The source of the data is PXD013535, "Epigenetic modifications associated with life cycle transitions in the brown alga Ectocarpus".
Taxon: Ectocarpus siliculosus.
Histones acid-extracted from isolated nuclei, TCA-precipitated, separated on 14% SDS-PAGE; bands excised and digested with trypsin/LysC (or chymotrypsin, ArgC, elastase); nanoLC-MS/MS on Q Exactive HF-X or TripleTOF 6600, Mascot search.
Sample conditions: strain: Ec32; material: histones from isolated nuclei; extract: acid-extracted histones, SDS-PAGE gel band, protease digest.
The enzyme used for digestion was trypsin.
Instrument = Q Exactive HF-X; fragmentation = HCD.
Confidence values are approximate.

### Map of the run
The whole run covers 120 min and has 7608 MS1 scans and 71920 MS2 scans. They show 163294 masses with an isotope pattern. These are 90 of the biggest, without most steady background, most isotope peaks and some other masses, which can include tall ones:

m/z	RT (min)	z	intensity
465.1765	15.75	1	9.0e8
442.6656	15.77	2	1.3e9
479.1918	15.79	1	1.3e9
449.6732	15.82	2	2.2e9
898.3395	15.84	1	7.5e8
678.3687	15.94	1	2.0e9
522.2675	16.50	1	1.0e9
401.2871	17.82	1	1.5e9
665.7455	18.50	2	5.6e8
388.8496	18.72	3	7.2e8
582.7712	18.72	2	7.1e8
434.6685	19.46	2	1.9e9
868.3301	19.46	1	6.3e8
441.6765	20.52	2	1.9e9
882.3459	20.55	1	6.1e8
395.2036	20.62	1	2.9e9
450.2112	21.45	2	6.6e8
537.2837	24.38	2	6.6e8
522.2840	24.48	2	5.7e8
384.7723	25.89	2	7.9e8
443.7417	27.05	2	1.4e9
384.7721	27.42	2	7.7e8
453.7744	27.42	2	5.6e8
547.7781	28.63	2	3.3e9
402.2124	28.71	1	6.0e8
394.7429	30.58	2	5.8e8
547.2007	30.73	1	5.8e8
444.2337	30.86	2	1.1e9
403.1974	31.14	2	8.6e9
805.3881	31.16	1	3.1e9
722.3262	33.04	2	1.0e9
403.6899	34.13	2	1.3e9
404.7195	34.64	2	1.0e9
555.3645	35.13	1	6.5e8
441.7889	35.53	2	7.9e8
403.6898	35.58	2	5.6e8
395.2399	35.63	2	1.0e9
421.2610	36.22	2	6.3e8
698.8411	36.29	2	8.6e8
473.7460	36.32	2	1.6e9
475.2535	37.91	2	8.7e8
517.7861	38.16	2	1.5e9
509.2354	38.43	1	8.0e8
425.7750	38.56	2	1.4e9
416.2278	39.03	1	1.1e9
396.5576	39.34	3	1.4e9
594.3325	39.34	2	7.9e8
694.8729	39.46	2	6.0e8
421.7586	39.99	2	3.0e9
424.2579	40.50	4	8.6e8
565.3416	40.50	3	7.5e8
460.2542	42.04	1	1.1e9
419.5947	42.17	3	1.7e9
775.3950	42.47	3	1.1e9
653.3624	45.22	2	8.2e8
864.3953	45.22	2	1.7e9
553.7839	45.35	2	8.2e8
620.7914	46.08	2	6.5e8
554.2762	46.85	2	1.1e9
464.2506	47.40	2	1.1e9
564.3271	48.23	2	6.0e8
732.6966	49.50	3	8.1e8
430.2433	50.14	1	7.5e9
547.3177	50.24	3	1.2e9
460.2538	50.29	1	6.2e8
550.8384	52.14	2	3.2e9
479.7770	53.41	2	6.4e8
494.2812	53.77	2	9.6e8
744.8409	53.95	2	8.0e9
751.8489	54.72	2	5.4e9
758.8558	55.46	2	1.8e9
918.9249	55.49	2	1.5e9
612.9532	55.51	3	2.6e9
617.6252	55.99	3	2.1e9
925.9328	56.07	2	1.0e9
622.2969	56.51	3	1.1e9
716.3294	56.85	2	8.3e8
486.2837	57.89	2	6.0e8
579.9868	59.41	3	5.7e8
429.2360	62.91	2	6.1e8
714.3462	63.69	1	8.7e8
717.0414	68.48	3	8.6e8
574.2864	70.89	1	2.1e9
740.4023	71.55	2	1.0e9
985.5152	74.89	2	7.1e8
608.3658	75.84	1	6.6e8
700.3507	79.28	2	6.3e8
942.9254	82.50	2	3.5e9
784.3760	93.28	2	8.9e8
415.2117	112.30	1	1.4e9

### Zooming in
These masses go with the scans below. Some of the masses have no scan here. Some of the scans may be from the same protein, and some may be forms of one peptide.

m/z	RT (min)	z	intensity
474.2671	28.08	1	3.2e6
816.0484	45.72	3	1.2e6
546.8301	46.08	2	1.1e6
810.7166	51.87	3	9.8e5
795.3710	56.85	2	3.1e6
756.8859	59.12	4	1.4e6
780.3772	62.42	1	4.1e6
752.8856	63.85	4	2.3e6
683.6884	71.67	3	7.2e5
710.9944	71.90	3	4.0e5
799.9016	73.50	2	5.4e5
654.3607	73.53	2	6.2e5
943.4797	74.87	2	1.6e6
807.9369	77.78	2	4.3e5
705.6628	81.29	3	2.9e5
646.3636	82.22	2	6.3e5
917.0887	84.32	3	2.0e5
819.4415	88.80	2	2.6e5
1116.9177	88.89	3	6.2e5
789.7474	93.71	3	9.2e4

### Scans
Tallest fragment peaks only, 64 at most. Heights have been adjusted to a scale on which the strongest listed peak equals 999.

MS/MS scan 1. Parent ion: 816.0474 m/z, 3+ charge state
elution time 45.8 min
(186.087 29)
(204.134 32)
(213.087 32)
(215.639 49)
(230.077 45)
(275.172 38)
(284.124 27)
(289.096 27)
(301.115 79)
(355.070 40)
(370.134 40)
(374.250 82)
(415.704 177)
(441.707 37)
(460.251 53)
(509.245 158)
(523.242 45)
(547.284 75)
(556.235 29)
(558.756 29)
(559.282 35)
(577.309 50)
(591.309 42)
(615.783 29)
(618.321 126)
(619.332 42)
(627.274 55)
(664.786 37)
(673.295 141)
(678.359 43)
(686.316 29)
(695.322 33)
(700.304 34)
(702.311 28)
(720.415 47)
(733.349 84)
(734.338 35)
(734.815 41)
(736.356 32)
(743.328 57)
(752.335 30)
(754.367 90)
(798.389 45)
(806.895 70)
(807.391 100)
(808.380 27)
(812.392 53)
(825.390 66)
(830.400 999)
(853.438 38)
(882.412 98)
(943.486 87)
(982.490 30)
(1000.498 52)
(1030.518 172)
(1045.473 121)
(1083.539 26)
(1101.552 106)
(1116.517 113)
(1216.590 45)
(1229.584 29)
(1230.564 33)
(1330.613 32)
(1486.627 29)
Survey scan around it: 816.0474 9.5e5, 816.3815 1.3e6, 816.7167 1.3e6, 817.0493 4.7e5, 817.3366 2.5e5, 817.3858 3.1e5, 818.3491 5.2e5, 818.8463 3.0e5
Leading candidate: AGPHTITM[Oxidation]GYANDASLPDASGGAAGK
P(correct): 0.99
From: RHD3a, RHD3/Sey1 family GTPase involved in the ER-to-Golgi traffic (RHD3a, D8LTX2)
Identified fragments:
186.087,internal AN
204.134,y(2)
213.087,internal PD
230.077,internal ND
275.172,y(3)
284.124,internal PDA
301.115,internal AND
415.704,y(10)^2+
441.707,b(9)^2+
460.251,y(6)
523.242,b(10)^2+
547.284,y(7)
558.756,b(11)^2+
577.309,b(6)
615.783,b(12)^2+
618.321,y(8)
664.786,b(13)-NH3^2+
673.295,b(13)^2+
678.359,b(7)
700.304,b(14)-NH3^2+
733.349,y(9)
743.328,b(15)-H2O^2+
752.335,b(15)^2+
807.391,b(8)-H2O
812.392,y(10)-H2O
825.390,b(8)
830.400,y(10)
882.412,b(9)
943.486,y(11)
1030.518,y(12)
1045.473,b(10)
1083.539,y(13)-H2O
1101.552,y(13)
1116.517,b(11)
1216.590,y(14)
1230.564,b(12)
1330.613,y(15)
1486.627,b(15)-NH3

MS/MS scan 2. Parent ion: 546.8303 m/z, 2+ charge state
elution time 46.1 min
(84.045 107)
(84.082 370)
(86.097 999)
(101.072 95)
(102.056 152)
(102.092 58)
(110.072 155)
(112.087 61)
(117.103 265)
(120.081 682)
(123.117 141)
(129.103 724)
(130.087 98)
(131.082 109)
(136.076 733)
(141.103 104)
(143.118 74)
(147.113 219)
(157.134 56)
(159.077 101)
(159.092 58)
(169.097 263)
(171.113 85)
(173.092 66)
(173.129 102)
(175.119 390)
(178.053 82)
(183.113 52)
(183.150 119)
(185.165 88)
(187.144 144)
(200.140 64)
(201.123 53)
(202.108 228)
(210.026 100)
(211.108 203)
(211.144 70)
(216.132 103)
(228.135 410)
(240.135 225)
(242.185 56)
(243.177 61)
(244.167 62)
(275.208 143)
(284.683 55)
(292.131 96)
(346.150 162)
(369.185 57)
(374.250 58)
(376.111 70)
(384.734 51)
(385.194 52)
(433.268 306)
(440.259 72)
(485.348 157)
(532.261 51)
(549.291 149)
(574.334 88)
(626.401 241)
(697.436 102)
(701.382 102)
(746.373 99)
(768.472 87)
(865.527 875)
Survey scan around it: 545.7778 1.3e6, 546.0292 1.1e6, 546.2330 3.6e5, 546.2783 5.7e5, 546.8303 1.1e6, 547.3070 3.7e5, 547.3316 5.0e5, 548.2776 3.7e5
Leading candidate: VQPAAPLLQR
P(correct): 0.85
Competing matches: something else - 0.15
From: Alkylhydroperoxidase (Esi_0003_0065, D7FVW0)
Identified fragments:
84.045,immonium Q-NH3
86.097,immonium L/I
101.072,immonium Q
112.087,immonium R-NH3
175.119,y(1)
200.140,a(2)
211.108,b(2)-NH3
228.135,b(2)
240.135,internal PAA
433.268,y(8)^2+
626.401,y(5)
697.436,y(6)
768.472,y(7)
865.527,y(8)

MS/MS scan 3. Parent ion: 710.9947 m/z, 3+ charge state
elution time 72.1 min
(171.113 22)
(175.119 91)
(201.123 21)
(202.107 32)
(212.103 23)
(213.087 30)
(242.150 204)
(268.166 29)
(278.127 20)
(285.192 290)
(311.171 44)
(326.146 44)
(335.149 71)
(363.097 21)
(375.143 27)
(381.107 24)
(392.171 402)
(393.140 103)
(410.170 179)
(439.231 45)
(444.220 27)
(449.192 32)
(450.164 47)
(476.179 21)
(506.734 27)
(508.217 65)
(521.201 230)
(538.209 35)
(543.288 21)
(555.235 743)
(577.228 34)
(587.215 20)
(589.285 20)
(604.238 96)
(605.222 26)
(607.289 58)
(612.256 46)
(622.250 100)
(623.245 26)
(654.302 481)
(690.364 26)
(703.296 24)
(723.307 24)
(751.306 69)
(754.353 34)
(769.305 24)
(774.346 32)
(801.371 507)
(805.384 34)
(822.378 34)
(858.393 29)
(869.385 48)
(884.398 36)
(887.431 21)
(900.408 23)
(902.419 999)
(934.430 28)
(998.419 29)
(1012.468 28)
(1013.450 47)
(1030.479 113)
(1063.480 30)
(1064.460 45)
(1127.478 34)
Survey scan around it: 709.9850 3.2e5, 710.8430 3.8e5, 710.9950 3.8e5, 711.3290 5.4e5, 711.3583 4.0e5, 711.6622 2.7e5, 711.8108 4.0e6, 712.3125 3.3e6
Leading candidate: ALGM[Oxidation]STGASLVEEDFVDM[Oxidation]AR
P(correct): 0.90
From: Phosphoglycerate kinase (Esi_0007_0171, D8LRT8)
Identified fragments:
175.119,y(1)
242.150,b(3)
444.220,y(4)-CH4SO
508.217,y(4)
543.288,y(5)-CH4SO
555.235,y(9)-H2O^2+
589.285,y(5)-H2O
607.289,y(5)
754.353,y(6)
774.346,b(9)-H2O
805.384,y(7)-CH4SO
869.385,y(7)
887.431,b(10)-H2O
934.430,y(8)-CH4SO
998.419,y(8)
1030.479,y(19)^2+
1127.478,y(9)

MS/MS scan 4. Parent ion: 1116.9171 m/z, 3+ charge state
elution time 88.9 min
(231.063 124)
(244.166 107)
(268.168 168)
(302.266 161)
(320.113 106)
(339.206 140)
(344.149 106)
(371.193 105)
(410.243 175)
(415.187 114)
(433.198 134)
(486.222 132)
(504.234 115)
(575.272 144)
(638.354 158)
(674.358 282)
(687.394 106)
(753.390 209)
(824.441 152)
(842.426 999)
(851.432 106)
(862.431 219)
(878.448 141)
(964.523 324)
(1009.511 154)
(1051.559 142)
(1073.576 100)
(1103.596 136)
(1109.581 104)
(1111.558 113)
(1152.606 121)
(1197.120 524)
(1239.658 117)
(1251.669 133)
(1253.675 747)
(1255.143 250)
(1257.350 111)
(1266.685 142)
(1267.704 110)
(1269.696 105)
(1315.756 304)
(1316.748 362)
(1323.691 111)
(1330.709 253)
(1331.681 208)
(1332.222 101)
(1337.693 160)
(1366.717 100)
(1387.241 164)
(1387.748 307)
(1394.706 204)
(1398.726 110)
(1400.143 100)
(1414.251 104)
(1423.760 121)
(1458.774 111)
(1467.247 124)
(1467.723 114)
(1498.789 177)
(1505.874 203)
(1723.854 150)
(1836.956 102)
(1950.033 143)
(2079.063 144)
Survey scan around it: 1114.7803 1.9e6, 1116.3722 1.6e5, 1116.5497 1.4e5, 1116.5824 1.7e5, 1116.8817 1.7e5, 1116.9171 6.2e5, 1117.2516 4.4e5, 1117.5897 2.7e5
Leading candidate: AGVASQISHISTGGGASLELLEGKELPGIAALDDA isolated at M+1
P(correct): 0.99
From: Phosphoglycerate kinase (Esi_0007_0171, D8LRT8)
Identified fragments:
231.063,internal DD
268.168,internal LPG
320.113,y(3)
339.206,internal PGIA
344.149,internal LDD
371.193,internal AALD
410.243,internal PGIAA
415.187,y(4)-H2O
433.198,y(4)
486.222,y(5)-H2O
504.234,y(5)
575.272,y(6)
842.426,y(9)
851.432,b(9)
862.431,b(19)^2+
964.523,b(10)
1051.559,b(11)
1152.606,b(12)
1197.120,b(25)^2+
1251.669,y(13)-H2O
1253.675,b(26)^2+
1323.691,b(15)
1330.709,b(28)^2+
1366.717,a(16)
1387.241,b(29)^2+
1387.748,b(29)^2+ isotope
1394.706,b(16)
1398.726,y(14)
1414.251,b(30)-NH3^2+
1723.854,b(19)
1836.956,b(20)
1950.033,b(21)
2079.063,b(22)

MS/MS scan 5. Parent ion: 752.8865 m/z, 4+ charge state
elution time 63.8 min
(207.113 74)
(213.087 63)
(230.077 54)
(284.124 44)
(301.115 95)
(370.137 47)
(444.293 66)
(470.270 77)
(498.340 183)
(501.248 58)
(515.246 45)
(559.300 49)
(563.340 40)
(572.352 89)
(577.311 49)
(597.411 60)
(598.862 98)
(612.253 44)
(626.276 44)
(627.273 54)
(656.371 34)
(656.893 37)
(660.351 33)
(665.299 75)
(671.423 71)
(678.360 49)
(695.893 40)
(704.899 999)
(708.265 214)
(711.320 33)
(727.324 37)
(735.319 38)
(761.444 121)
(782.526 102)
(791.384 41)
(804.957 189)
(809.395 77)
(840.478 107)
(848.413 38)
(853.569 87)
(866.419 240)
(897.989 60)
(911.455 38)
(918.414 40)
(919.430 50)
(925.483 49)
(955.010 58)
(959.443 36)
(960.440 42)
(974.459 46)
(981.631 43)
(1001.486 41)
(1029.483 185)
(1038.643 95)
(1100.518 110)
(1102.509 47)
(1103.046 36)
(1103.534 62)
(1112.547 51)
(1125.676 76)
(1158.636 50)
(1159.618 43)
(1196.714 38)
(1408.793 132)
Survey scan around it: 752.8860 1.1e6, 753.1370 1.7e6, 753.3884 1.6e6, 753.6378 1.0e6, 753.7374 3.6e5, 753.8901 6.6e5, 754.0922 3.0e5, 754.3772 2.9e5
Leading candidate: AGPHTITMGYANDASLPDASGGAAGKVPLLR
P(correct): 0.99
From: RHD3a, RHD3/Sey1 family GTPase involved in the ER-to-Golgi traffic (RHD3a, D8LTX2)
Identified fragments:
213.087,internal PD
230.077,internal ND
284.124,internal PDA
301.115,internal AND
470.270,y(15)^3+
498.340,y(4)
515.246,b(10)^2+
559.300,b(6)-H2O
563.340,y(12)^2+
577.311,b(6)
597.411,y(5)
598.862,y(13)^2+
656.371,y(14)^2+
660.351,b(7)-H2O
665.299,b(13)^2+
678.360,b(7)
695.893,y(15)-H2O^2+
704.899,y(15)^2+
761.444,y(16)^2+
782.526,y(7)
791.384,b(8)-H2O
804.957,y(17)^2+
809.395,b(8)
840.478,y(18)^2+
848.413,b(9)-H2O
853.569,y(8)
866.419,b(9)
897.989,y(19)^2+
955.010,y(20)^2+
981.631,y(10)
1001.486,a(10)
1029.483,b(10)
1038.643,y(11)
1100.518,b(11)
1125.676,y(12)
1196.714,y(13)
1408.793,y(15)

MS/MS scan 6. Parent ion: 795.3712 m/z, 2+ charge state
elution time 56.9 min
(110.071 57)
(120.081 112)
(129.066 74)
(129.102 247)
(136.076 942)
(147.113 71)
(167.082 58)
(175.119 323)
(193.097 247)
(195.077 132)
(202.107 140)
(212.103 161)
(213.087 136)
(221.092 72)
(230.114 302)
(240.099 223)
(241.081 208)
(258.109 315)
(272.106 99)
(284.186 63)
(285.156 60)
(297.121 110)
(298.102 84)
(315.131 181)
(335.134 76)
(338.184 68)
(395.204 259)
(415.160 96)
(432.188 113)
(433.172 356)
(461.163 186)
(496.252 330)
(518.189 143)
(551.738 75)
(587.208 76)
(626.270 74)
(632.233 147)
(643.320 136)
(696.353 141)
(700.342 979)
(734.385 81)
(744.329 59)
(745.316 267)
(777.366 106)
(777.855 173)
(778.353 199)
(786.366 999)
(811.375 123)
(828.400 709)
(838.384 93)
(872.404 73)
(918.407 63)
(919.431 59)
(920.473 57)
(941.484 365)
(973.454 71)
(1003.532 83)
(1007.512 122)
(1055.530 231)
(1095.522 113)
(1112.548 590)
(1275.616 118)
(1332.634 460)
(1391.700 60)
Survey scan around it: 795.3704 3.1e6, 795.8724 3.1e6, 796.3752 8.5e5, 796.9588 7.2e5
Leading candidate: QEGYGNLQGFTGYR
P(correct): 0.99
From: RHD3a, RHD3/Sey1 family GTPase involved in the ER-to-Golgi traffic (RHD3a, D8LTX2)
Identified fragments:
120.081,immonium F
136.076,immonium Y
175.119,y(1)
193.097,internal GY-CO
221.092,internal GY
230.114,a(2)
240.099,b(2)-H2O
241.081,b(2)-NH3
258.109,b(2)
285.156,internal GNL
297.121,b(3)-H2O
298.102,b(3)-NH3
315.131,b(3)
335.134,internal YGN
338.184,y(2)
395.204,y(3)
461.163,b(4)-NH3
496.252,y(4)
518.189,b(5)-NH3
632.233,b(6)-NH3
643.320,y(5)
700.342,y(6)
744.329,b(7)-H2O
745.316,b(7)-NH3
786.366,parent-H2O^2+
811.375,y(7)-NH3
828.400,y(7)
941.484,y(8)
1055.530,y(9)
1095.522,y(10)-NH3
1112.548,y(10)
1275.616,y(11)
1332.634,y(12)

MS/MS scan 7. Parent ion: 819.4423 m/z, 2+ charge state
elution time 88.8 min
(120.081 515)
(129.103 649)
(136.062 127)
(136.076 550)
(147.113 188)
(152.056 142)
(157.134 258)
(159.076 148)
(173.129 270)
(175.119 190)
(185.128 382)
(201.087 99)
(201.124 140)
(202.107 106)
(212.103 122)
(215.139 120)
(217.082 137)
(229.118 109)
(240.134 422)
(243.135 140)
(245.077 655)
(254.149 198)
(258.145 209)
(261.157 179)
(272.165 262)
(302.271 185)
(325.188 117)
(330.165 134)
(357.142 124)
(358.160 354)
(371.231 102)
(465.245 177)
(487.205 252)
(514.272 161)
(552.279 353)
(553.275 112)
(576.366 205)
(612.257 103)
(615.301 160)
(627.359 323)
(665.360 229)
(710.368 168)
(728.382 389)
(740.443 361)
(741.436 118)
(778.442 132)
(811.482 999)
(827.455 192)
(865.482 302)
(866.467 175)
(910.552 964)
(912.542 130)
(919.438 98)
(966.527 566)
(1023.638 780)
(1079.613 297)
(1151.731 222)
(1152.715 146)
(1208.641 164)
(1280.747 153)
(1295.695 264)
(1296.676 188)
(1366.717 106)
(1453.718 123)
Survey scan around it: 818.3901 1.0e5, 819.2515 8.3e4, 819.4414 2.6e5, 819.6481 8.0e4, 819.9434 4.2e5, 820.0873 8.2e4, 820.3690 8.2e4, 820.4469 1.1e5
Leading candidate: LASASEITSLLSGFGGK
P(correct): 0.99
From: RHD3a, RHD3/Sey1 family GTPase involved in the ER-to-Golgi traffic (RHD3a, D8LTX2)
Identified fragments:
120.081,immonium F
129.103,y(1)-H2O
147.113,y(1)
157.134,a(2)
185.128,b(2)
240.134,internal LSG-H2O
254.149,b(3)-H2O
258.145,internal LSG
261.157,y(3)
272.165,b(3)
325.188,b(4)-H2O
330.165,internal SEI
371.231,internal LLSG
465.245,y(5)
552.279,y(6)
665.360,y(7)
778.442,y(8)
865.482,y(9)
966.527,y(10)
1079.613,y(11)
1208.641,y(12)
1295.695,y(13)
1366.717,y(14)

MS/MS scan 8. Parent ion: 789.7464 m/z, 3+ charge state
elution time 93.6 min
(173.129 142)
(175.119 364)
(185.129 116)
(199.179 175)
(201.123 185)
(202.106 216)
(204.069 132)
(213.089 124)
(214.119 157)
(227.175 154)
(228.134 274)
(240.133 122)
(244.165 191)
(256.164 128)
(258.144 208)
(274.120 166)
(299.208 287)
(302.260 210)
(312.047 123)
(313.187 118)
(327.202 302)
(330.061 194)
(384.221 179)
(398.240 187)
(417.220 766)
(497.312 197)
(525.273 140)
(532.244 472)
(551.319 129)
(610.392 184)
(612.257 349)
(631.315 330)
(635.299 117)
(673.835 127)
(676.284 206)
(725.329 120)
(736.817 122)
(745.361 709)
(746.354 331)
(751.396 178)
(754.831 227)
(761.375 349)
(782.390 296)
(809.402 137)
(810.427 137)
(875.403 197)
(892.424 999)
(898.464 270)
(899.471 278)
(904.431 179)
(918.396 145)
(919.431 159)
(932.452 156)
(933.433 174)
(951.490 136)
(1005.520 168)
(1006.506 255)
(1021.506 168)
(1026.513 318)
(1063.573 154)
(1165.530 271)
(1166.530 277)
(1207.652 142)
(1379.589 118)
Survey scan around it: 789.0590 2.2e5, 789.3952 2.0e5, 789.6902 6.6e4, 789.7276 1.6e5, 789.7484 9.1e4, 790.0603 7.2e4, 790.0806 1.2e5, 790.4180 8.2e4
Leading candidate: no confident match
Several fragments fit a peptide of similar m/z: LGGVVAIAAATEM[Oxidation]C[Carbamidomethyl]LFNVDGGQR [z=3] - y(1) 175.119, b(3) 228.134, b(4) 327.202, y(4) 417.220, b(6) 497.312, y(5) 532.244, b(7) 610.392, y(6) 631.315, y(7) 745.361, y(8) 892.424

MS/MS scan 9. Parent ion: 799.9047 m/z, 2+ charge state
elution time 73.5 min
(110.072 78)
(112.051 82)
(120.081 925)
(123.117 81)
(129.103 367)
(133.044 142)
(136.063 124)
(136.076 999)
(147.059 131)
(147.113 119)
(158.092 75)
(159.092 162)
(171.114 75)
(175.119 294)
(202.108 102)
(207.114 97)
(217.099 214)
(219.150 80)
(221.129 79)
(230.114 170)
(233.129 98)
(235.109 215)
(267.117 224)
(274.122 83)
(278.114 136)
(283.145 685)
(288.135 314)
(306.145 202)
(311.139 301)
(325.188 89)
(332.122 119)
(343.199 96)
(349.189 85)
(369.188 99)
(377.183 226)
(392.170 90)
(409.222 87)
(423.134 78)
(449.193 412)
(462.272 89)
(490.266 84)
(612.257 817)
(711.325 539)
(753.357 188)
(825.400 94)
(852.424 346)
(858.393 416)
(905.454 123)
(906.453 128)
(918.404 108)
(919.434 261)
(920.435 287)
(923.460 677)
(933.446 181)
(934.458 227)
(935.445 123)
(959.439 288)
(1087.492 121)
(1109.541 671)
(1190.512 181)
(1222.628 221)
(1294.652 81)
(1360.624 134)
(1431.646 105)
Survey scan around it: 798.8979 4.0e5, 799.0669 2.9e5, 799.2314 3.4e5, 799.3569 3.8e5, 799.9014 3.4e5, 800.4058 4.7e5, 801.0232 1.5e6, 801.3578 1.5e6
Leading candidate: FSAALWAVNTEAYR
P(correct): 0.99
From: Alkylhydroperoxidase (Esi_0003_0065, D7FVW0)
Identified fragments:
120.081,immonium F
136.076,immonium Y
158.092,y(1)-NH3
159.092,immonium W
171.114,internal AV
175.119,y(1)
207.114,a(2)
217.099,b(2)-H2O
230.114,internal SAA
235.109,b(2)
288.135,b(3)-H2O
306.145,b(3)
343.199,internal SAAL
349.189,a(4)
377.183,b(4)
409.222,y(3)
462.272,a(5)
490.266,b(5)
753.357,y(6)
852.424,y(7)
905.454,y(8)-H2O
906.453,y(8)-H2O isotope
923.460,y(8)
1109.541,y(9)
1222.628,y(10)

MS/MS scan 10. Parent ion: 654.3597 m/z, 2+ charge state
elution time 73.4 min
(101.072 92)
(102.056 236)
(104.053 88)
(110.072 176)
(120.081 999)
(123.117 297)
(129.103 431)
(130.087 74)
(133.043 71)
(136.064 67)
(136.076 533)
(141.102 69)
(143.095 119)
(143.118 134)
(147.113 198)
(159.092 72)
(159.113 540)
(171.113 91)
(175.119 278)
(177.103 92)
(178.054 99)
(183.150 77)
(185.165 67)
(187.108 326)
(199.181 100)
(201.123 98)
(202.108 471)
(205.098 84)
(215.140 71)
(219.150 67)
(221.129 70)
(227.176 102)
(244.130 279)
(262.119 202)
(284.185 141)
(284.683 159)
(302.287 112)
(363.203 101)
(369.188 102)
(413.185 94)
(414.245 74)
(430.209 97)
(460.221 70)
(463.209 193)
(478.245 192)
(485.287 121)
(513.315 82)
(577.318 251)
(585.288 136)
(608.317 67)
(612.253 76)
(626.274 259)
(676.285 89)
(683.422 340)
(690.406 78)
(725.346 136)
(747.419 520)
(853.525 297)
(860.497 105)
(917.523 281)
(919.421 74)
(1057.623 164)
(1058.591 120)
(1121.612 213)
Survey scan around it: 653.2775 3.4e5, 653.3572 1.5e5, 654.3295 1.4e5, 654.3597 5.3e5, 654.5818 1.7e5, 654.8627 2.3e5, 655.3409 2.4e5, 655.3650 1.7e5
Leading candidate: SVGFGLGLVGM[Oxidation]VR
P(correct): 0.99
From: RHD3a, RHD3/Sey1 family GTPase involved in the ER-to-Golgi traffic (RHD3a, D8LTX2)
Identified fragments:
104.053,immonium M
120.081,immonium F
159.113,a(2)
175.119,y(1)
187.108,b(2)
244.130,b(3)
262.119,internal GFG
414.245,y(4)-CH4SO
430.209,b(5)-H2O
478.245,y(4)
513.315,y(5)-CH4SO
577.318,y(5)
683.422,y(7)-CH4SO
690.406,y(6)
747.419,y(7)
853.525,y(9)-CH4SO
860.497,y(8)
917.523,y(9)
1057.623,y(11)-CH4SO
1121.612,y(11)

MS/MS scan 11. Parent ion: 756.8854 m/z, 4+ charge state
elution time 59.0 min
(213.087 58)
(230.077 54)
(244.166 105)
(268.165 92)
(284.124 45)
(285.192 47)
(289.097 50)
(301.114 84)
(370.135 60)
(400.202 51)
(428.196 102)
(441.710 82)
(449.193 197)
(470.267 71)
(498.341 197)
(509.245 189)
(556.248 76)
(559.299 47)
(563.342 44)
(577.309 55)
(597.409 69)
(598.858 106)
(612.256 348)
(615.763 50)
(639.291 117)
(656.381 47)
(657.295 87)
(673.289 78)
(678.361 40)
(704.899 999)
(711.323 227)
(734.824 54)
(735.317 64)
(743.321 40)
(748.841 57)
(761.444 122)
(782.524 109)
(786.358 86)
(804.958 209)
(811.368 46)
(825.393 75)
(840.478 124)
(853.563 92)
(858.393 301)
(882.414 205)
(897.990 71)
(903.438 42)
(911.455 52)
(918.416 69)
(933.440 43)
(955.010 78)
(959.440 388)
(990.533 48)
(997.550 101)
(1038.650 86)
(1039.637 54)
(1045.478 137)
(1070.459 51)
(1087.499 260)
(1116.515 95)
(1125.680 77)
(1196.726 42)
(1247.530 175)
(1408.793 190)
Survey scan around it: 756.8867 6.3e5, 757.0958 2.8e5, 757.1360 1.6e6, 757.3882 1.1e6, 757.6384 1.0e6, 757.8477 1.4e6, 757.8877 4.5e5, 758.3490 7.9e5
Relative to scan 5, the neutral mass is about 16.00 Da heavier. The peaks in common include that scan's y(15), y(15)^2+, y(15)^3+, y(16)^2+, y(17)^2+, y(18)^2+, y(19)^2+ and y(20)^2+. Moved by the same mass: scan 5's b(8) to 825.393, b(9) to 882.414, b(10) to 1045.478, b(11) to 1116.515.
Leading candidate: AGPHTITM[Oxidation]GYANDASLPDASGGAAGKVPLLR
P(correct): 0.99
From: RHD3a, RHD3/Sey1 family GTPase involved in the ER-to-Golgi traffic (RHD3a, D8LTX2)
Identified fragments:
213.087,internal PD
230.077,internal ND
284.124,internal PDA
285.192,y(8)^3+
301.114,internal AND
441.710,b(9)^2+
470.267,y(15)^3+
498.341,y(4)
559.299,b(6)-H2O
563.342,y(12)^2+
577.309,b(6)
597.409,y(5)
598.858,y(13)^2+
678.361,b(7)
704.899,y(15)^2+
743.321,b(15)-H2O^2+
761.444,y(16)^2+
782.524,y(7)
804.958,y(17)^2+
825.393,b(8)
840.478,y(18)^2+
853.563,y(8)
882.414,b(9)
897.990,y(19)^2+
955.010,y(20)^2+
990.533,y(21)^2+
1038.650,y(11)
1045.478,b(10)
1116.515,b(11)
1125.680,y(12)
1408.793,y(15)

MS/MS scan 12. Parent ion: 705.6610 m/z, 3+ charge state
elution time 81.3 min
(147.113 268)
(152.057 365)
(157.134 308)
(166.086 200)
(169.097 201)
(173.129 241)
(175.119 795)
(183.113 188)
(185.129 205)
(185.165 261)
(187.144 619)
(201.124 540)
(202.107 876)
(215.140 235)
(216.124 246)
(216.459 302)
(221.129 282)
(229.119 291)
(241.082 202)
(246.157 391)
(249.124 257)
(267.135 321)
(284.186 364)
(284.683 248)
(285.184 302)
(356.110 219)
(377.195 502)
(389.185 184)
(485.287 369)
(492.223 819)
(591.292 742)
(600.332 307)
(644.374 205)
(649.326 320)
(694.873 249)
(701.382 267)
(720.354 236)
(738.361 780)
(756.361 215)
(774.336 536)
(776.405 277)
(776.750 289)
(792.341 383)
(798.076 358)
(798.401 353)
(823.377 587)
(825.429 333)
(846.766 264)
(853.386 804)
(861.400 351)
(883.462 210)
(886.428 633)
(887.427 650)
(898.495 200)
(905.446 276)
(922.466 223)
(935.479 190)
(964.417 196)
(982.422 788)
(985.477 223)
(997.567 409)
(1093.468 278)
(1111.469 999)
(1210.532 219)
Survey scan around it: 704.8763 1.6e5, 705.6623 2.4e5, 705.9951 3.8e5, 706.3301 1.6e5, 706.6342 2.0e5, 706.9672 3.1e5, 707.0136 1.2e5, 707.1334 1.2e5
Against scan 3, the neutral mass is about 16.00 Da lighter. Recurring here: that scan's y(1). Shifted by that mass: that scan's y(4) to 492.223, y(5) to 591.292, y(6) to 738.361, y(7) to 853.386, y(8) to 982.422.
Leading candidate: ALGM[Oxidation]STGASLVEEDFVDMAR
P(correct): 0.99
From: Phosphoglycerate kinase (Esi_0007_0171, D8LRT8)
Identified fragments:
157.134,a(2)
173.129,internal SL-CO
175.119,y(1)
183.113,internal SL-H2O
185.129,b(2)
201.124,internal SL
229.119,internal VE
246.157,y(2)
377.195,y(3)
389.185,b(4)
492.223,y(4)
591.292,y(5)
720.354,y(6)-H2O
738.361,y(6)
774.336,b(9)-H2O
792.341,b(9)
853.386,y(7)
887.427,b(10)-H2O
905.446,b(10)
964.417,y(8)-H2O
982.422,y(8)
1093.468,y(9)-H2O
1111.469,y(9)
1210.532,y(10)

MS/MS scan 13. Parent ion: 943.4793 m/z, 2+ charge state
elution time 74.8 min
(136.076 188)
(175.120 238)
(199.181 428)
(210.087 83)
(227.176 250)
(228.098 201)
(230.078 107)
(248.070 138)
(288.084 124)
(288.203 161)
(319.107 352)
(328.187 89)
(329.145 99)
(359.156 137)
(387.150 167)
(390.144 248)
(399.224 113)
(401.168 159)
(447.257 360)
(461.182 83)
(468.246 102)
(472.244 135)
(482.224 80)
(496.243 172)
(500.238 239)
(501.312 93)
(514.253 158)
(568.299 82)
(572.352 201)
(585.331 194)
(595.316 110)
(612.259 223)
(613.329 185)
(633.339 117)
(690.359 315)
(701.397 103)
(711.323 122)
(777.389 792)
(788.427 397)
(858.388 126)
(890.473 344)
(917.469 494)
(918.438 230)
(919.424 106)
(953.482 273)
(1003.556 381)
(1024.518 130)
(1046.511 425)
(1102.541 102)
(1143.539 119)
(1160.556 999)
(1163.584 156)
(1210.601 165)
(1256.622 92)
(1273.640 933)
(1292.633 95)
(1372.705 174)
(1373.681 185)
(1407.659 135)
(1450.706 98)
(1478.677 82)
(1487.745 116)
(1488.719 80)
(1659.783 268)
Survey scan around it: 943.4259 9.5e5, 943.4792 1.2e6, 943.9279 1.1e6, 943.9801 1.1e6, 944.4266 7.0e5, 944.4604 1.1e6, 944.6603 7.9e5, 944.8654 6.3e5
Leading candidate: LLGDDVLNEESEANVLR
P(correct): 0.99
From: RHD3a, RHD3/Sey1 family GTPase involved in the ER-to-Golgi traffic (RHD3a, D8LTX2)
Identified fragments:
175.120,y(1)
199.181,a(2)
227.176,b(2)
288.084,internal GDD
288.203,y(2)
328.187,internal DVL
387.150,internal GDDV
399.224,b(4)
401.168,internal LGDD
496.243,b(5)-H2O
501.312,y(4)
514.253,b(5)
572.352,y(5)
701.397,y(6)
788.427,y(7)
917.469,y(8)
1046.511,y(9)
1143.539,y(10)-NH3
1160.556,y(10)
1256.622,y(11)-NH3
1273.640,y(11)
1372.705,y(12)
1487.745,y(13)
1659.783,y(15)

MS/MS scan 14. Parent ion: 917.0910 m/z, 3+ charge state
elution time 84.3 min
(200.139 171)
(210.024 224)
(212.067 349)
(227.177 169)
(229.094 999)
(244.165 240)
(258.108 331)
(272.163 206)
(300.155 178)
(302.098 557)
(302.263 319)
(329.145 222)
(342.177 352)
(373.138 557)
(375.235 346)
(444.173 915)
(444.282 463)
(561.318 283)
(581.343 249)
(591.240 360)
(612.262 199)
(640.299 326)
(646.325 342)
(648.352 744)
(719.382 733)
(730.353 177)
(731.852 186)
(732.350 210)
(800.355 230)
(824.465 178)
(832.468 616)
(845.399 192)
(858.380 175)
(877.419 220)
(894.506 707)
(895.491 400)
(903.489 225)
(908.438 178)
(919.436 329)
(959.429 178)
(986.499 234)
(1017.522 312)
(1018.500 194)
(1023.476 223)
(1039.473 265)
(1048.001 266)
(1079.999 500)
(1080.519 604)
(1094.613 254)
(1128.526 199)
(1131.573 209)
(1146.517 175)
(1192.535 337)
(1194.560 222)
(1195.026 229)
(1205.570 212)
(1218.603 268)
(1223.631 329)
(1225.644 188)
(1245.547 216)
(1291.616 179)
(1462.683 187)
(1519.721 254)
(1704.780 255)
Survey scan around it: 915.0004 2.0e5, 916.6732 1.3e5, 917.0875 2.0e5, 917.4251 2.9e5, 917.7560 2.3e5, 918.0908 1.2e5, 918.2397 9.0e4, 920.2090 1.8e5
Leading candidate: DADAAFPVEEGQGPM[Oxidation]SNNALASWSIR
P(correct): 0.99
From: Alkylhydroperoxidase (Esi_0003_0065, D7FVW0)
Identified fragments:
258.108,internal ADA
302.098,b(3)
329.145,internal ADAA
373.138,b(4)
375.235,y(3)
444.173,b(5)
561.318,y(4)
591.240,b(6)
648.352,y(5)
719.382,y(6)
731.852,y(13)^2+
732.350,y(13)^2+ isotope
832.468,y(7)
903.489,y(8)
908.438,y(17)-H2O^2+
1079.999,y(20)^2+
1131.573,y(10)
1218.603,y(11)
1462.683,y(13)
1519.721,y(14)
1704.780,y(16)

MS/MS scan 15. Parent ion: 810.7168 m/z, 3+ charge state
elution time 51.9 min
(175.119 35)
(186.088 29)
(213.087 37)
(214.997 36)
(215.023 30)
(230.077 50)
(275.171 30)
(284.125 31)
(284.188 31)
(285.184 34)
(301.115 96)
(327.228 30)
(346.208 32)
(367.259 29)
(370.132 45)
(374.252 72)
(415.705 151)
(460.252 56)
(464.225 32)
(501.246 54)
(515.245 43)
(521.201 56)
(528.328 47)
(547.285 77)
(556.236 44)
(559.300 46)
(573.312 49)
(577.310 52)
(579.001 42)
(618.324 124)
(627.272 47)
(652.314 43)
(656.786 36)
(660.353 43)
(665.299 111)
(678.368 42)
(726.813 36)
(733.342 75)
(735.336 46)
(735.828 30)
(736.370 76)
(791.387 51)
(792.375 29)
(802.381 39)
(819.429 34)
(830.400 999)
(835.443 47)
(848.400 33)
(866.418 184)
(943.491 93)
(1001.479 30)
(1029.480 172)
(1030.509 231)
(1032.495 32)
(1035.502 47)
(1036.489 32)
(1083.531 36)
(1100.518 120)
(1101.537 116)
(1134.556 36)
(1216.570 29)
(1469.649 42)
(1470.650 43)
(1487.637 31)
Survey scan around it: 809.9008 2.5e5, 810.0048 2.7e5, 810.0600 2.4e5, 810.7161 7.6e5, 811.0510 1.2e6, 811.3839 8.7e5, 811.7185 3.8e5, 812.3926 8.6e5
Against scan 1, this peptide measures about 15.99 Da lighter. Shared peaks include scan 1's y(8), y(9), y(10), y(10)^2+, y(11), y(12), y(13) and y(14). Moved by the same mass, divided by the ion's charge: that scan's b(9) to 866.418, b(10) to 1029.480, b(10)^2+ to 515.245, b(11) to 1100.518, b(13)^2+ to 665.299.
Leading candidate: AGPHTITMGYANDASLPDASGGAAGK
P(correct): 0.99
From: RHD3a, RHD3/Sey1 family GTPase involved in the ER-to-Golgi traffic (RHD3a, D8LTX2)
Identified fragments:
186.088,internal AN
213.087,internal PD
230.077,internal ND
275.171,y(3)
284.125,internal PDA
301.115,internal AND
346.208,y(4)
415.705,y(10)^2+
460.252,y(6)
464.225,b(5)
515.245,b(10)^2+
547.285,y(7)
559.300,b(6)-H2O
577.310,b(6)
618.324,y(8)
656.786,b(13)-NH3^2+
660.353,b(7)-H2O
665.299,b(13)^2+
678.368,b(7)
733.342,y(9)
735.336,b(15)-H2O^2+
735.828,b(15)-NH3^2+
791.387,b(8)-H2O
792.375,b(16)-NH3^2+
802.381,y(18)-H2O^2+
830.400,y(10)
848.400,b(9)-H2O
866.418,b(9)
943.491,y(11)
1029.480,b(10)
1030.509,y(12)
1083.531,y(13)-H2O
1100.518,b(11)
1101.537,y(13)
1216.570,y(14)
1469.649,b(15)-H2O
1470.650,b(15)-NH3
1487.637,b(15)

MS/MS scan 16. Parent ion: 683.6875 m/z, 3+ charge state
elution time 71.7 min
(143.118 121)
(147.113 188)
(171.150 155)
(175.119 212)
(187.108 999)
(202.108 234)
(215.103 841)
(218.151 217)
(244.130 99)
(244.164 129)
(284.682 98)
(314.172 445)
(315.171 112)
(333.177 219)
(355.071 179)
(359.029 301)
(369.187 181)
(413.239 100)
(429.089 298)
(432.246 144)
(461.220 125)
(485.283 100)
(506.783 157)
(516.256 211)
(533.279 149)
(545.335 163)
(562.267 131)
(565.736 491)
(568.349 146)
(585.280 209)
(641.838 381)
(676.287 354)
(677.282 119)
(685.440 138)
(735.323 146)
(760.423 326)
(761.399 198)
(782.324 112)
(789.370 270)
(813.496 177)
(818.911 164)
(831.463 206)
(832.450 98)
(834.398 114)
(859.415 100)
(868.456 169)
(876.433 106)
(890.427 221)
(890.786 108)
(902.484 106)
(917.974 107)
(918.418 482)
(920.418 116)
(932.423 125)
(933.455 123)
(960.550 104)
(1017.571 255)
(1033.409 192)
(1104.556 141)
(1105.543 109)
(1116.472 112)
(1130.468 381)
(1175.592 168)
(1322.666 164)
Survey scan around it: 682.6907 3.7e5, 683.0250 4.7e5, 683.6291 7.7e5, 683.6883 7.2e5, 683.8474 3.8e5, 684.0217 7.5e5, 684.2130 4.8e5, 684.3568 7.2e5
Leading candidate: DVVVADKFASDAASQLVDAK
P(correct): 0.99
From: Phosphoglycerate kinase (Esi_0007_0171, D8LRT8)
Identified fragments:
147.113,y(1)
187.108,a(2)
215.103,b(2)
218.151,y(2)
314.172,b(3)
315.171,y(3)-H2O
333.177,y(3)
413.239,b(4)
432.246,y(4)
545.335,y(5)
760.423,y(7)
818.911,y(16)^2+
831.463,y(8)
868.456,y(17)^2+
902.484,y(9)
917.974,y(18)^2+
1104.556,y(11)
1175.592,y(12)
1322.666,y(13)

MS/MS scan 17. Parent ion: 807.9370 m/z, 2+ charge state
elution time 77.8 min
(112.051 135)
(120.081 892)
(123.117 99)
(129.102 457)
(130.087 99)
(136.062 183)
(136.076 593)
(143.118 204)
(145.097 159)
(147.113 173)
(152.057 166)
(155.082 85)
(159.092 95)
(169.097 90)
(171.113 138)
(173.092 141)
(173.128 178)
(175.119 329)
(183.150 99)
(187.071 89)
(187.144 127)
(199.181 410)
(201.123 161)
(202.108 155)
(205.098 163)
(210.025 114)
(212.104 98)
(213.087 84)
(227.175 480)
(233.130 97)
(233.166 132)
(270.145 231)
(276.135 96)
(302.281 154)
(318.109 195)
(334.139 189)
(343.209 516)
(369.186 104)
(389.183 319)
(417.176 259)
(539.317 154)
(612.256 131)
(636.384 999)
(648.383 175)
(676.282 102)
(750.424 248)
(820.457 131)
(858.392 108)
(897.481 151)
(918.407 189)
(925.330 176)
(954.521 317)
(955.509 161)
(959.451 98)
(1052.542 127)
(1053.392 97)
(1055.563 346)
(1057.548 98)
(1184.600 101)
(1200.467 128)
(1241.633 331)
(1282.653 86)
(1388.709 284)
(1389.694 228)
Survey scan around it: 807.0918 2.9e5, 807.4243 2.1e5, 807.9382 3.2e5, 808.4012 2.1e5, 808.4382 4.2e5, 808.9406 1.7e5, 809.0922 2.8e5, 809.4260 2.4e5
Leading candidate: LLFGETGFNPPVPAR
P(correct): 0.99
From: Alkylhydroperoxidase (Esi_0003_0065, D7FVW0)
Identified fragments:
120.081,immonium F
169.097,internal PA
175.119,y(1)
187.071,internal GE
199.181,a(2)
205.098,internal FG
212.104,internal NP
227.175,b(2)
334.139,internal FGE
343.209,y(3)
636.384,y(6)
750.424,y(7)
954.521,y(9)
1055.563,y(10)
1184.600,y(11)
1241.633,y(12)
1388.709,y(13)

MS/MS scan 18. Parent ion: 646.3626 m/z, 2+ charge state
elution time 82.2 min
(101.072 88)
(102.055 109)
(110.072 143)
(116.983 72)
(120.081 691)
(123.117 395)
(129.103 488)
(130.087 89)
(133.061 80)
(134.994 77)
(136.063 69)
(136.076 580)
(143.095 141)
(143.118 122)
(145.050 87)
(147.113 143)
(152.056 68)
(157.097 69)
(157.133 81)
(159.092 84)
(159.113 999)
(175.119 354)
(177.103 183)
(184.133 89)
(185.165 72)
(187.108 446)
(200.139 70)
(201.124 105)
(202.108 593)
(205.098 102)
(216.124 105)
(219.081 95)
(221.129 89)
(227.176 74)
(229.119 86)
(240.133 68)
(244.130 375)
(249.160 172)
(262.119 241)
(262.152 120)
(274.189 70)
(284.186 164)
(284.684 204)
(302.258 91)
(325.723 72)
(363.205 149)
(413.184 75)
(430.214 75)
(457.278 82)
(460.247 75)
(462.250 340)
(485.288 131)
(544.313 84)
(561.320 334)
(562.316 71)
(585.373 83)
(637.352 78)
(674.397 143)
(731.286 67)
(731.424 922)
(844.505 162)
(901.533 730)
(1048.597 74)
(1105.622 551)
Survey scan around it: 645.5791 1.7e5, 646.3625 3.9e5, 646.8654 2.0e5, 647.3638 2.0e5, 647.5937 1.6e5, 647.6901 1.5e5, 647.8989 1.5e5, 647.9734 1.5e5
Against scan 10, this peptide measures about 15.99 Da lighter. Shared peaks include scan 10's b(2), b(3) and y(1). Moved by the same mass: scan 10's y(4) to 462.250, y(5) to 561.320, y(6) to 674.397, y(7) to 731.424, y(8) to 844.505.
Leading candidate: SVGFGLGLVGMVR
P(correct): 0.99
From: RHD3a, RHD3/Sey1 family GTPase involved in the ER-to-Golgi traffic (RHD3a, D8LTX2)
Identified fragments:
120.081,immonium F
129.103,internal VG-CO
157.097,internal VG
159.113,a(2)
175.119,y(1)
177.103,internal GF-CO
187.108,b(2)
205.098,internal GF
244.130,b(3)
262.119,internal GFG
274.189,y(2)
430.214,b(5)-H2O
462.250,y(4)
561.320,y(5)
637.352,parent-H2O^2+
674.397,y(6)
731.424,y(7)
844.505,y(8)
901.533,y(9)
1048.597,y(10)
1105.622,y(11)

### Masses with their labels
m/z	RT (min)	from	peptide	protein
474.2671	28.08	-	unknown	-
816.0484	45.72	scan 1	AGPHTITM[Oxidation]GYANDASLPDASGGAAGK	RHD3a
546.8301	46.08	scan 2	VQPAAPLLQR	Alkylhydroperoxidase (D7FVW0)
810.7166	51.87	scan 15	AGPHTITMGYANDASLPDASGGAAGK	RHD3a
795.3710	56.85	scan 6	QEGYGNLQGFTGYR	RHD3a
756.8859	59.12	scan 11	AGPHTITM[Oxidation]GYANDASLPDASGGAAGKVPLLR	RHD3a
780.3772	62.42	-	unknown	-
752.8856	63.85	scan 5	AGPHTITMGYANDASLPDASGGAAGKVPLLR	RHD3a
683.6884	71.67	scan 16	DVVVADKFASDAASQLVDAK	Phosphoglycerate kinase (D8LRT8)
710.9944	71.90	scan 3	ALGM[Oxidation]STGASLVEEDFVDM[Oxidation]AR	Phosphoglycerate kinase (D8LRT8)
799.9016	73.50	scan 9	FSAALWAVNTEAYR	Alkylhydroperoxidase (D7FVW0)
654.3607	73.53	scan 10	SVGFGLGLVGM[Oxidation]VR	RHD3a
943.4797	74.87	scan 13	LLGDDVLNEESEANVLR	RHD3a
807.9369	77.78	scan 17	LLFGETGFNPPVPAR	Alkylhydroperoxidase (D7FVW0)
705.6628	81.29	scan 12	ALGM[Oxidation]STGASLVEEDFVDMAR	Phosphoglycerate kinase (D8LRT8)
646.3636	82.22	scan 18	SVGFGLGLVGMVR	RHD3a
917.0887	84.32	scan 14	DADAAFPVEEGQGPM[Oxidation]SNNALASWSIR	Alkylhydroperoxidase (D7FVW0)
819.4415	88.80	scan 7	LASASEITSLLSGFGGK	RHD3a
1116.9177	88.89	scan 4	AGVASQISHISTGGGASLELLEGKELPGIAALDDA isolated at M+1	Phosphoglycerate kinase (D8LRT8)
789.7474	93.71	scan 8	unknown	-

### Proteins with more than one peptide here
- Scans 1, 5, 6, 7, 10, 11, 13, 15 and 18: 6 peptides of RHD3a, RHD3/Sey1 family GTPase involved in the ER-to-Golgi traffic (RHD3a, D8LTX2). These scans cover residues 67-83, 439-455 and 521-578 of its 589 residues.
- Scans 2, 9, 14 and 17: 4 peptides of Alkylhydroperoxidase (Esi_0003_0065, D7FVW0). These scans cover residues 56-70, 82-95, 149-174 and 230-239 of its 470 residues.
- Scans 3, 4, 12 and 16: 3 peptides of Phosphoglycerate kinase (Esi_0007_0171, D8LRT8). These scans cover residues 259-278, 296-315 and 393-427 of its 427 residues.